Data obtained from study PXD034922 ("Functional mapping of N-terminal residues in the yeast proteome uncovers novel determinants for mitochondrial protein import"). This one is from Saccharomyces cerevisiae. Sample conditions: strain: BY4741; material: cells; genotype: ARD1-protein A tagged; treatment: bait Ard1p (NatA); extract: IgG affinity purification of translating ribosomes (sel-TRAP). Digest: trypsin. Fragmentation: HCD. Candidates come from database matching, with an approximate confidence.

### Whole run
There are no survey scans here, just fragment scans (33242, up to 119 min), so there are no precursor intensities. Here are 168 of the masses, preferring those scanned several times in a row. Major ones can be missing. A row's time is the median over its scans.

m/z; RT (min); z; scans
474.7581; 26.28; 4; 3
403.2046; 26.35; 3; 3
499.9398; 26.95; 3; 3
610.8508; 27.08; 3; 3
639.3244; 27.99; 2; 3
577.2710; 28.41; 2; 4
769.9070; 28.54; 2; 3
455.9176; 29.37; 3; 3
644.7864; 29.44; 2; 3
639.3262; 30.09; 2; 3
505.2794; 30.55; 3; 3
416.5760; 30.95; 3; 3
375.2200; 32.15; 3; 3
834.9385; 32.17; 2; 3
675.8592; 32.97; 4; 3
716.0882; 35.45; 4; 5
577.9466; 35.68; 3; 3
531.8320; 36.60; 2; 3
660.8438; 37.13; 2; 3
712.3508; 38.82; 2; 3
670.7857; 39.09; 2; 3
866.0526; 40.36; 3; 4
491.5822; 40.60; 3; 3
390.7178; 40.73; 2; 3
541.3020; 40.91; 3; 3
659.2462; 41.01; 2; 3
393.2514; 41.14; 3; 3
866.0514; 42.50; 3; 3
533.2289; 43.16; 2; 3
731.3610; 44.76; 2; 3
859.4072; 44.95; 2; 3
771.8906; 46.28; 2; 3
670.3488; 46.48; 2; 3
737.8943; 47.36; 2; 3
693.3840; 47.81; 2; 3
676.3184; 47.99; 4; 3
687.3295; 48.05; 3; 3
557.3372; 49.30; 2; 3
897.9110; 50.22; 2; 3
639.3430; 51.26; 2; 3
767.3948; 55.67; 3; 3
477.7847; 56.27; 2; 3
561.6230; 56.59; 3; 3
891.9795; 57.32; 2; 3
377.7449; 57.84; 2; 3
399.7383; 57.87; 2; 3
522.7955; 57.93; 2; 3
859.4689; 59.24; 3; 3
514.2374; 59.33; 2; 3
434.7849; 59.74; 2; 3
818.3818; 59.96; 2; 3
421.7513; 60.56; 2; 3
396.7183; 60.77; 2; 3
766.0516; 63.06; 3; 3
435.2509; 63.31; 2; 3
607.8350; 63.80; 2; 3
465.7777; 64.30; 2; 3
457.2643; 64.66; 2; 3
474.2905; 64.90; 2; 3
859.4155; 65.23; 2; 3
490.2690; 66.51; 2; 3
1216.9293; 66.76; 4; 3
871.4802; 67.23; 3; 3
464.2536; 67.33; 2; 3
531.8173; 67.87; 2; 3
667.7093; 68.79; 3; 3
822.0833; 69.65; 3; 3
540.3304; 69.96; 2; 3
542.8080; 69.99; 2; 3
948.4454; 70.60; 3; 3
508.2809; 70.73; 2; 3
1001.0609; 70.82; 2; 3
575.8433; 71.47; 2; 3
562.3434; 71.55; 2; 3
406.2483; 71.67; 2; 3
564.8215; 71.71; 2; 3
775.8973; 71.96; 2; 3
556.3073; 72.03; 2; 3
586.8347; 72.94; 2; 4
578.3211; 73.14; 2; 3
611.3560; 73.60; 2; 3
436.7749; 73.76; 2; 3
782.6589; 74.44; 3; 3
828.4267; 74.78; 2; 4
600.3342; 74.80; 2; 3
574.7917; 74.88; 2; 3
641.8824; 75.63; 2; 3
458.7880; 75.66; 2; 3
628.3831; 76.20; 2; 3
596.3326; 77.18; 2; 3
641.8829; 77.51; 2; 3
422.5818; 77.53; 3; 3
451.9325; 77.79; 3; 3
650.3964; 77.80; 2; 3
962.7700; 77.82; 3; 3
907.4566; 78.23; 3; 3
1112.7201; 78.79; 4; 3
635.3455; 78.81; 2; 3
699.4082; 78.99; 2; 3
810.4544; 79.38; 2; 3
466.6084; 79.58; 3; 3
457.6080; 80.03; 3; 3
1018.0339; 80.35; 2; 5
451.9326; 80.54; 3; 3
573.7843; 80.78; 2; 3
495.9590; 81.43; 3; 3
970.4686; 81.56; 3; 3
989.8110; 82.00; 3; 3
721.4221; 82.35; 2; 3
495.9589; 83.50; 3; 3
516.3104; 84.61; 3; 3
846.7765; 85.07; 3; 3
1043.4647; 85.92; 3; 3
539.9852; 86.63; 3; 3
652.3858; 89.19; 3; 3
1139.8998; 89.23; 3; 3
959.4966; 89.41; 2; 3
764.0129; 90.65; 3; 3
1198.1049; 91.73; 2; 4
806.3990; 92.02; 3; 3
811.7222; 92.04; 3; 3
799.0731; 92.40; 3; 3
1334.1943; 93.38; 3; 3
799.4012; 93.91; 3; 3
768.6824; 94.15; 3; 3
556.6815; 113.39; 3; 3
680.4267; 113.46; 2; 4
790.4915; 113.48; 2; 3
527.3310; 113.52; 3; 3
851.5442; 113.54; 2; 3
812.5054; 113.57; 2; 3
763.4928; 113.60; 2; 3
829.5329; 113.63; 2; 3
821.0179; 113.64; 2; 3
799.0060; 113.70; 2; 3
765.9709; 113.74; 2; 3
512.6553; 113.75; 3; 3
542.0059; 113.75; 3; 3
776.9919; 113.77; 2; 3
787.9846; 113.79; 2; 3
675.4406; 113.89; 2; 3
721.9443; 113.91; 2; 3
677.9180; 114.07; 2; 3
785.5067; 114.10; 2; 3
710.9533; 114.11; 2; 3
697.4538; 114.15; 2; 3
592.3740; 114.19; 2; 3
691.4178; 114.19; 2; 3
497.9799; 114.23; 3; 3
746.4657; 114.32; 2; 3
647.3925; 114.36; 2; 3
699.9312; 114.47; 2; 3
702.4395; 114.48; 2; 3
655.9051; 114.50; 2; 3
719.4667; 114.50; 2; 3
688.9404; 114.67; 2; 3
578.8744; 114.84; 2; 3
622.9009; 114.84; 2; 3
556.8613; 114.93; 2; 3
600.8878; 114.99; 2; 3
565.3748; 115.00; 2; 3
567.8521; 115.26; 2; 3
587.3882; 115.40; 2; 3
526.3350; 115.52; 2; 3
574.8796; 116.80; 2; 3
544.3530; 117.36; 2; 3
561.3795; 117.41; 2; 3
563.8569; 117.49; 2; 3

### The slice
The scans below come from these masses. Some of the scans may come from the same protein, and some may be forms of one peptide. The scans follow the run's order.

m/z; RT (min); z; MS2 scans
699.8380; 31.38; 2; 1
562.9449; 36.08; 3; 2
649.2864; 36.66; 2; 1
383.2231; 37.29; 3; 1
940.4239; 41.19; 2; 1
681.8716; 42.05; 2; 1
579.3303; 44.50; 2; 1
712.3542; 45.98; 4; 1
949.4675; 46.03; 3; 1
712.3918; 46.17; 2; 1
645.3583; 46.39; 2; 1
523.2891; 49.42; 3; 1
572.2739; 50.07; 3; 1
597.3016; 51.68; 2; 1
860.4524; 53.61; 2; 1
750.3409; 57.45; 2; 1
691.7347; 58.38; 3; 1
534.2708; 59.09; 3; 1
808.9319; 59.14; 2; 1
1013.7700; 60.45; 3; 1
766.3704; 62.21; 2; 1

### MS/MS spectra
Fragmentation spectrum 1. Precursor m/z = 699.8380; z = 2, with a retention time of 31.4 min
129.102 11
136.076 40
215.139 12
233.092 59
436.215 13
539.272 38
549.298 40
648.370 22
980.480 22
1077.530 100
Peptide matches:
1) YSAPSNMVISSSR (prob. 0.90)
Assigned peaks: 136.076 is imm(Y), 233.092 is b2-H2O, 436.215 is y4, 539.272 is y10²⁺, 549.298 is y5, 648.370 is y6, 980.480 is y9, 1077.530 is y10

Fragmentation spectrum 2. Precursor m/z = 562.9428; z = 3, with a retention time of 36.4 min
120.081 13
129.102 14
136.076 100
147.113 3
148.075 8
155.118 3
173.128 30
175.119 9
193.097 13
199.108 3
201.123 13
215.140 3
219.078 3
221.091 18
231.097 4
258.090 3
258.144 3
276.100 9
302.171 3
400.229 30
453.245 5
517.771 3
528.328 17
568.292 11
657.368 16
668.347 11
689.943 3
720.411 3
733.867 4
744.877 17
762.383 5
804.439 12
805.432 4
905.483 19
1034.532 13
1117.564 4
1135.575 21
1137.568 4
Peptide matches:
1) YGMSITETFEKPQR (prob. 0.99)
Assigned peaks: 120.081 is imm(F), 136.076 is imm(Y), 173.128 is int SI-CO, 175.119 is y1, 193.097 is a2, 201.123 is int SI, 215.140 is int IT, 219.078 is int MS, 221.091 is b2, 231.097 is int TE, 258.090 is int GMS-H2O, 258.144 is int EK, 276.100 is int GMS, 302.171 is int SIT, 400.229 is y3, 453.245 is y7²⁺, 517.771 is y8²⁺, 528.328 is y4, 568.292 is y9²⁺, 657.368 is y5, 668.347 is y11²⁺, 733.867 is y12²⁺, 762.383 is y13²⁺, 804.439 is y6, 905.483 is y7, 1034.532 is y8, 1117.564 is y9-H2O, 1135.575 is y9

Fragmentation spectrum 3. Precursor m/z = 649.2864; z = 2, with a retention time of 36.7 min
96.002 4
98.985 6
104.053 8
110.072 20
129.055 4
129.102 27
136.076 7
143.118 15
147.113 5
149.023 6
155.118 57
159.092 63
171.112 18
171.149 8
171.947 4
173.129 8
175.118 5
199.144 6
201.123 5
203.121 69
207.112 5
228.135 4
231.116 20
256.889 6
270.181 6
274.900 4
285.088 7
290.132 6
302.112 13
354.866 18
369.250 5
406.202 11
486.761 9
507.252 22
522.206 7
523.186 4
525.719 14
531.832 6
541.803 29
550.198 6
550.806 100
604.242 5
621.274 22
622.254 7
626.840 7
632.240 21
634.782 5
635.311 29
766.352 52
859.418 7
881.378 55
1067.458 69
Peptide matches:
1) VMWDMQTGSSR (prob. 0.99)
Assigned peaks: 104.053 is imm(M), 159.092 is imm(W), 175.118 is y1, 203.121 is a2, 231.116 is b2, 302.112 is int WD, 406.202 is y4, 507.252 is y5, 525.719 is y9-NH3²⁺, 635.311 is y6, 766.352 is y7, 881.378 is y8, 1067.458 is y9

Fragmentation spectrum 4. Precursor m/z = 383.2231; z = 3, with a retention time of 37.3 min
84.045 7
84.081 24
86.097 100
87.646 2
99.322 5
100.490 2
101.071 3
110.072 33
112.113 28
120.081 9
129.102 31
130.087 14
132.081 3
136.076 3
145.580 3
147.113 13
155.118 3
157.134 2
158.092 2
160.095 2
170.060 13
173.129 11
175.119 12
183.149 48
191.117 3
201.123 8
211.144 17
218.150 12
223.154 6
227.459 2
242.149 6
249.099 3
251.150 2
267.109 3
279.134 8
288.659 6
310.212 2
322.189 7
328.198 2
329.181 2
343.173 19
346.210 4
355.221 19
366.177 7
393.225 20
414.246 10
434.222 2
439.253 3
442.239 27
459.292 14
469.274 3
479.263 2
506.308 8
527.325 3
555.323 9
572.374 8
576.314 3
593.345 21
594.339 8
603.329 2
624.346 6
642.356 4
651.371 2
Peptide matches:
1) RGEVLSLAFR (prob. 0.99)
Assigned peaks: 84.045 is imm(E-H2O), 86.097 is imm(L/I), 120.081 is imm(F), 158.092 is y1-NH3, 175.119 is y1, 288.659 is y5-NH3²⁺, 322.189 is y2, 343.173 is b3, 393.225 is y3, 414.246 is a4, 442.239 is b4, 506.308 is y4, 555.323 is b5, 576.314 is y5-NH3, 593.345 is y5, 624.346 is b6-H2O, 642.356 is b6

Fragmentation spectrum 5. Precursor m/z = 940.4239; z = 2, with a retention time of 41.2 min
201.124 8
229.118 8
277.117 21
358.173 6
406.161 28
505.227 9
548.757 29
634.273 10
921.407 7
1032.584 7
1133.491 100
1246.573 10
Peptide matches:
1) EVFEELPDGQQNMESK (prob. 0.90)
Assigned peaks: 201.124 is a2, 229.118 is b2, 277.117 is int FE, 358.173 is b3-H2O, 406.161 is int FEE, 505.227 is b4, 634.273 is b5, 921.407 is y8, 1133.491 is y10, 1246.573 is y11

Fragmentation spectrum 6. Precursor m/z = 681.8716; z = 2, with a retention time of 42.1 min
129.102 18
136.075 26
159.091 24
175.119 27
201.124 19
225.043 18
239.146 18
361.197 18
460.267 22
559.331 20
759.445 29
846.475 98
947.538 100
Peptide matches:
1) ISNTTSSIVVWR (prob. 0.99)
Assigned peaks: 159.091 is imm(W), 175.119 is y1, 201.124 is b2, 361.197 is y2, 460.267 is y3, 559.331 is y4, 759.445 is y6, 846.475 is y7, 947.538 is y8

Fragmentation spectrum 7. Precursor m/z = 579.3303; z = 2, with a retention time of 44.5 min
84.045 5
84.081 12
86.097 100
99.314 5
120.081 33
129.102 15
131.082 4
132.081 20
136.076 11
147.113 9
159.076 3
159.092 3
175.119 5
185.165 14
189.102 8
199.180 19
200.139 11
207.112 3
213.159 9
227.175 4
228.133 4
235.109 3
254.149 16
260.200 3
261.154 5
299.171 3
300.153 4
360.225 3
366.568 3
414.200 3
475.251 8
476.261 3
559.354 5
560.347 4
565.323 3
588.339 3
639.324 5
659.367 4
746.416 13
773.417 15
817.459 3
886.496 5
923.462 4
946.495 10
Peptide matches:
1) ASLLNAIDVNK (prob. 0.99)
Assigned peaks: 84.081 is imm(K-NH3), 86.097 is imm(L/I), 129.102 is y1-H2O, 131.082 is a2, 147.113 is y1, 159.076 is b2, 199.180 is int LL-CO, 200.139 is int LN-CO, 227.175 is int LL, 228.133 is int LN, 254.149 is b3-H2O, 261.154 is y2, 299.171 is int LNA, 300.153 is int AID, 360.225 is y3, 414.200 is int NAID, 475.251 is y4, 588.339 is y5, 659.367 is y6, 773.417 is y7, 886.496 is y8

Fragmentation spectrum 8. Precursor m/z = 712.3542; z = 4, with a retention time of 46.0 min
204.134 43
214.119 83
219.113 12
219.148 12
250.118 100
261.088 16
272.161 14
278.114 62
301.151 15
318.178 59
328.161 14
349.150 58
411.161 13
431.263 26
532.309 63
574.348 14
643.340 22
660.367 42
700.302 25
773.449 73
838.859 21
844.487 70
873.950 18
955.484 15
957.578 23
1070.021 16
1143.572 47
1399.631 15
Peptide matches:
1) NVNYAFVEYHQSHDANIALQTLNGK (prob. 0.99)
Assigned peaks: 204.134 is y2, 214.119 is b2, 219.113 is int AF, 250.118 is int NY-CO, 278.114 is int NY, 301.151 is y3-NH3, 318.178 is y3, 328.161 is b3, 349.150 is int NYA, 411.161 is int SHDA, 431.263 is y4, 532.309 is y5, 643.340 is y6-NH3, 660.367 is y6, 773.449 is y7, 844.487 is y8, 873.950 is y16²⁺, 955.484 is y17²⁺, 957.578 is y9

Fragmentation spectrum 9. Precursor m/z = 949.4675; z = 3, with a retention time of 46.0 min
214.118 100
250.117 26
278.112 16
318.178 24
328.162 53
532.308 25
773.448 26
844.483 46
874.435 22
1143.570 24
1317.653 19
The same neutral mass as scan 8, in a different charge state and at about the same time. The peaks in common include that scan's b2, b3, y3, y5, y7 and y8.
Peptide matches:
1) NVNYAFVEYHQSHDANIALQTLNGK (prob. 0.90)
Assigned peaks: 214.118 is b2, 250.117 is int NY-CO, 278.112 is int NY, 318.178 is y3, 328.162 is b3, 532.308 is y5, 773.448 is y7, 844.483 is y8

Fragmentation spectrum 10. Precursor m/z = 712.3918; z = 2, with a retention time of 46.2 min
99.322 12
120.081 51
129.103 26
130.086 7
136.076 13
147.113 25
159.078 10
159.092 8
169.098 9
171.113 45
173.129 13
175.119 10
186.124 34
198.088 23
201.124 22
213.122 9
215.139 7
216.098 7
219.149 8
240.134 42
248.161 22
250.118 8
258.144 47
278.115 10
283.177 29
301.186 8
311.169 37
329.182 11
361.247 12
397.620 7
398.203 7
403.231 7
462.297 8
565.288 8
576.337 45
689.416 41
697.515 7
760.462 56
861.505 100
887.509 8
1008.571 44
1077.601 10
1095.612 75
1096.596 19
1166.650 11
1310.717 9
Peptide matches:
1) LGSASFTAINTLTK (prob. 0.99)
Assigned peaks: 120.081 is imm(F), 129.103 is y1-H2O, 130.086 is y1-NH3, 147.113 is y1, 159.078 is int SA, 171.113 is b2, 198.088 is int NT-H2O, 215.139 is int TL, 216.098 is int NT, 240.134 is b3-H2O, 248.161 is y2, 258.144 is b3, 301.186 is a4, 311.169 is b4-H2O, 329.182 is b4, 361.247 is y3, 398.203 is b5-H2O, 462.297 is y4, 576.337 is y5, 689.416 is y6, 760.462 is y7, 861.505 is y8, 1008.571 is y9, 1077.601 is y10-H2O, 1095.612 is y10, 1166.650 is y11, 1310.717 is y13

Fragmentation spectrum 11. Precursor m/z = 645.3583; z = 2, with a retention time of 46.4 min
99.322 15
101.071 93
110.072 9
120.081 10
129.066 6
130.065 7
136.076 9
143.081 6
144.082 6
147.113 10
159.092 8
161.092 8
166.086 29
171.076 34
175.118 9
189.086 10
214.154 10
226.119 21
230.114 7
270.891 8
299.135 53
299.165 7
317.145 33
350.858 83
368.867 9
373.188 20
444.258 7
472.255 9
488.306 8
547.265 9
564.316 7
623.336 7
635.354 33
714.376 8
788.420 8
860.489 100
Peptide matches:
1) STQIPQFVLEK (prob. 0.99)
Assigned peaks: 101.071 is imm(Q), 120.081 is imm(F), 147.113 is y1, 161.092 is a2, 171.076 is b2-H2O, 189.086 is b2, 299.135 is b3-H2O, 317.145 is b3, 373.188 is int PQF, 472.255 is int PQFV, 488.306 is y4, 714.376 is int PQFVLE, 860.489 is y7

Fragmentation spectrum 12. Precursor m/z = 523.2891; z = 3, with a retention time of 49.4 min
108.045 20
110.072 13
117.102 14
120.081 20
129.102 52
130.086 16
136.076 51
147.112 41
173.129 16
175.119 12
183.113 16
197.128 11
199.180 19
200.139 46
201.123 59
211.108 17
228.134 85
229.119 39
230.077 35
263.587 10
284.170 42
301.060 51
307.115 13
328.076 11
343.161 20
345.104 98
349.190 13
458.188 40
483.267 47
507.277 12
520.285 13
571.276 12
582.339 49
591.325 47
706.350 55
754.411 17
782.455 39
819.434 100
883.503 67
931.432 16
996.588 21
Peptide matches:
1) IDNDLITSLVAQHK with an M+1 precursor (prob. 0.99)
Assigned peaks: 110.072 is imm(H), 129.102 is y1-H2O, 130.086 is y1-NH3, 147.112 is y1, 201.123 is a2, 211.108 is b2-H2O, 229.119 is b2, 284.170 is y2, 343.161 is b3, 345.104 is int DND, 458.188 is b4, 483.267 is y4, 571.276 is b5, 582.339 is y5, 782.455 is y7, 883.503 is y8, 996.588 is y9

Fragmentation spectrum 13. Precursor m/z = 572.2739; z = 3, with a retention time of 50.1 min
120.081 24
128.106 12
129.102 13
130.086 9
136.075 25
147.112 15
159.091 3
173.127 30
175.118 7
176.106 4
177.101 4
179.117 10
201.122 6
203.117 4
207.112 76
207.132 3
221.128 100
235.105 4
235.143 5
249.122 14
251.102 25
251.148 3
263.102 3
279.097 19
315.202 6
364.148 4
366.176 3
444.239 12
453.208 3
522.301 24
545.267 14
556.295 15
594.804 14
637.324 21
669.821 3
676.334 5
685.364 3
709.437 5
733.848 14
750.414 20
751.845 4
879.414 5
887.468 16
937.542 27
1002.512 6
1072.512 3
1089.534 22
Peptide matches:
1) TFDYVSDHLDAIYR (prob. 0.99)
Assigned peaks: 120.081 is imm(F), 136.075 is imm(Y), 175.118 is y1, 221.128 is a2, 235.105 is int FD-CO, 249.122 is b2, 251.102 is int DY-CO, 251.148 is int HL, 263.102 is int FD, 279.097 is int DY, 364.148 is b3, 366.176 is int DHL, 444.239 is y7²⁺, 453.208 is int SDHL, 522.301 is y4, 545.267 is y9²⁺, 594.804 is y10²⁺, 637.324 is y5, 676.334 is y11²⁺, 733.848 is y12²⁺, 750.414 is y6, 887.468 is y7, 1002.512 is y8, 1072.512 is y9-NH3, 1089.534 is y9

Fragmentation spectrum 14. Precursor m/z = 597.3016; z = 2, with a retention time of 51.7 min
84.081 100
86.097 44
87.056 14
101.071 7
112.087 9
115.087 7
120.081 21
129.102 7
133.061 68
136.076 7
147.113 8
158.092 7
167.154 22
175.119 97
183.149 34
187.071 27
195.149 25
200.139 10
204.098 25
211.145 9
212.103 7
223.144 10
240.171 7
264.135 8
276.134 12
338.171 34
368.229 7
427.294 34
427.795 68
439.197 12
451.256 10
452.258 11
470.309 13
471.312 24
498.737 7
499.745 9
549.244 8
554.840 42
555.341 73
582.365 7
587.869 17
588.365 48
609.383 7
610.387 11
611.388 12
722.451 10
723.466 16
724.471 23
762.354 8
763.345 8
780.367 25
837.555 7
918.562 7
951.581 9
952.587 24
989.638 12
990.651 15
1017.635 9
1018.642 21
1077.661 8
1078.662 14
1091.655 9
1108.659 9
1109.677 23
Peptide matches:
1) QYFQVGGPIAN (prob. 0.75)
2) something else (prob. 0.25)
Assigned peaks: 86.097 is imm(L/I), 87.056 is imm(N), 101.071 is a1, 120.081 is imm(F), 133.061 is y1, 136.076 is imm(Y), 187.071 is y2-NH3, 204.098 is y2, 212.103 is int GGP, 264.135 is a2, 439.197 is b3, 549.244 is b4-H2O, 762.354 is b7-H2O, 763.345 is b7-NH3, 780.367 is b7

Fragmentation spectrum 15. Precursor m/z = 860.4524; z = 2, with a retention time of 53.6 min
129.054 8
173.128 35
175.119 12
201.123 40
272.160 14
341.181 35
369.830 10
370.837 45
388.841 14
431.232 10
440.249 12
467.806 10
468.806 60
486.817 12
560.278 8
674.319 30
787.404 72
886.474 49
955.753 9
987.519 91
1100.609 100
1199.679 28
Peptide matches:
1) TVAFGSGLHGWAFTIR (prob. 0.85)
2) something else (prob. 0.15)
Assigned peaks: 173.128 is a2, 175.119 is y1, 201.123 is b2, 272.160 is b3, 987.519 is y8

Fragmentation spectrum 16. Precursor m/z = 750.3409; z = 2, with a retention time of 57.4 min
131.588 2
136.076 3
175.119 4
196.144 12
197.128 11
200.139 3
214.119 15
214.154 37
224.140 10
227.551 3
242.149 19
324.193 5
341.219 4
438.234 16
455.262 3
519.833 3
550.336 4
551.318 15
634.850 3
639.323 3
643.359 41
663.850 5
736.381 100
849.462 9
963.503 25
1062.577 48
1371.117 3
Peptide matches: no reliable match

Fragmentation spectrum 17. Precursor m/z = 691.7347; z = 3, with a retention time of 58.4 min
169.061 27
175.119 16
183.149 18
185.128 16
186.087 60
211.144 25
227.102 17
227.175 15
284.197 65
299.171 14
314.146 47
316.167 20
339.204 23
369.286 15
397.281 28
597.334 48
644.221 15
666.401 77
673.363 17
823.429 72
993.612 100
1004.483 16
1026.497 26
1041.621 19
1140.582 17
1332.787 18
Peptide matches:
1) GQQMALLPLQPHLSSVLIK (prob. 0.60)
2) something else (prob. 0.40)
Assigned peaks: 169.061 is b2-NH3, 186.087 is b2, 314.146 is b3, 316.167 is int MAL, 339.204 is int PLQ, 666.401 is y12²⁺, 993.612 is y9

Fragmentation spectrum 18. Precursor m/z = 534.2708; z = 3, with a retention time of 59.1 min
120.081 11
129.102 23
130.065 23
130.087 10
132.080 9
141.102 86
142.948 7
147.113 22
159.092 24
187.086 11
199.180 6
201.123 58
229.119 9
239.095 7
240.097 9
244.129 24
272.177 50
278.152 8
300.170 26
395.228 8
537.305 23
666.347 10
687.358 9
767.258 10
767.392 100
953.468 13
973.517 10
Peptide matches: unknown

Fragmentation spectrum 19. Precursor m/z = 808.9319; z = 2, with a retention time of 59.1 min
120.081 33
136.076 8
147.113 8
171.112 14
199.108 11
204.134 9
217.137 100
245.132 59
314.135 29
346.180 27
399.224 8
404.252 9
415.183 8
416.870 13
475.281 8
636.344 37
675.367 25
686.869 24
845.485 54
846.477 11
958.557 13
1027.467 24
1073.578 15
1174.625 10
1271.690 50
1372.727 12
Peptide matches:
1) MITPTDIGIEAASLGK (prob. 0.99)
Assigned peaks: 147.113 is y1, 171.112 is int IG, 199.108 is int TP, 204.134 is y2, 217.137 is a2, 245.132 is b2, 314.135 is int PTD, 346.180 is b3, 399.224 is int DIGI, 404.252 is y4, 415.183 is int TPTD, 475.281 is y5, 636.344 is y13²⁺, 675.367 is y7, 686.869 is y14²⁺, 958.557 is y10, 1073.578 is y11, 1174.625 is y12, 1271.690 is y13, 1372.727 is y14

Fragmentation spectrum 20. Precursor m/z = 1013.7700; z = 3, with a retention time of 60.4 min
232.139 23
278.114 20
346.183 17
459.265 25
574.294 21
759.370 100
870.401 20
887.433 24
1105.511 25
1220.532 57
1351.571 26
Peptide matches:
1) GYGFVSFTSQDDAQNAMDSMQGQDLNGR (prob. 0.90)
Assigned peaks: 232.139 is y2, 278.114 is b3, 346.183 is y3, 459.265 is y4, 574.294 is y5, 759.370 is y7, 870.401 is y8-NH3, 887.433 is y8, 1105.511 is y10, 1220.532 is y11, 1351.571 is y12

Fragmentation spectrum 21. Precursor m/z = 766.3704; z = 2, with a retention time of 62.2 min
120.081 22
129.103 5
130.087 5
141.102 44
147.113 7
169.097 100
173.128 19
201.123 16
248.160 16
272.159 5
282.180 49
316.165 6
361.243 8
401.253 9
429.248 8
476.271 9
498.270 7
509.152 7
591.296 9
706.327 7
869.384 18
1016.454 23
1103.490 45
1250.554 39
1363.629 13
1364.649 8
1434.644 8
Peptide matches:
1) PALFSFYDDDITK (prob. 0.99)
Assigned peaks: 120.081 is imm(F), 129.103 is y1-H2O, 130.087 is y1-NH3, 141.102 is a2, 147.113 is y1, 169.097 is b2, 248.160 is y2, 282.180 is b3, 361.243 is y3, 401.253 is a4, 429.248 is b4, 476.271 is y4, 498.270 is b5-H2O, 509.152 is int YDDD, 591.296 is y5, 706.327 is y6, 869.384 is y7, 1016.454 is y8, 1103.490 is y9, 1250.554 is y10, 1363.629 is y11

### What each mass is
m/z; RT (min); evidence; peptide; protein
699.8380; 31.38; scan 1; YSAPSNMVISSSR; PKH3
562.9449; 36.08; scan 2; YGMSITETFEKPQR; RPB2
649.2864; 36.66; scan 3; VMWDMQTGSSR; PUB1
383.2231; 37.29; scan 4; RGEVLSLAFR; RRP9
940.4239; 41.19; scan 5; EVFEELPDGQQNMESK; SPB1
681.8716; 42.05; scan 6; ISNTTSSIVVWR; PKH3
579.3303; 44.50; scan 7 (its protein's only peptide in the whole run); ASLLNAIDVNK; ECM21 (rests on one peptide)
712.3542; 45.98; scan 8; NVNYAFVEYHQSHDANIALQTLNGK; PUB1
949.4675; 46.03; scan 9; NVNYAFVEYHQSHDANIALQTLNGK; PUB1
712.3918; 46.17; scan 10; LGSASFTAINTLTK; NSG1
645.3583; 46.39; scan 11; STQIPQFVLEK; DHR2
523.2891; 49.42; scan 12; IDNDLITSLVAQHK with an M+1 precursor; PKH3
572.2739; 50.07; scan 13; TFDYVSDHLDAIYR; SMC1
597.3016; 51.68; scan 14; QYFQVGGPIAN (uncertain); PUB1, if the peptide is right
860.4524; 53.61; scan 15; TVAFGSGLHGWAFTIR; EFT1
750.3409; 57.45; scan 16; not assigned; -
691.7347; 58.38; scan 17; GQQMALLPLQPHLSSVLIK (uncertain); DHR2, if the peptide is right
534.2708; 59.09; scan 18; not assigned; -
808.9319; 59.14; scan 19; MITPTDIGIEAASLGK; SPB1
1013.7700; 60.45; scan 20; GYGFVSFTSQDDAQNAMDSMQGQDLNGR; PUB1
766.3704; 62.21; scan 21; PALFSFYDDDITK; NSG1

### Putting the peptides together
- Scans 1, 6 and 12: 3 peptides of Serine/threonine-protein kinase PKH3 (PKH3, Q03306). These scans cover residues 359-370, 532-545 and 849-861 of its 898 residues.
- Scans 3, 8, 9 and 20: 3 peptides of Nuclear and cytoplasmic polyadenylated RNA-binding protein PUB1 (PUB1, P32588). These scans cover residues 114-138 and 193-231 of its 453 residues. Scan 14 may belong here too.
- Scans 5 and 19: 2 peptides of 27S pre-rRNA (guanosine(2922)-2'-O)-methyltransferase (SPB1, P25582). These scans cover residues 217-232 and 389-404 of its 841 residues.
- Scans 10 and 21: 2 peptides of Protein NSG1 (NSG1, P38837). These scans cover residues 35-61 of its 291 residues.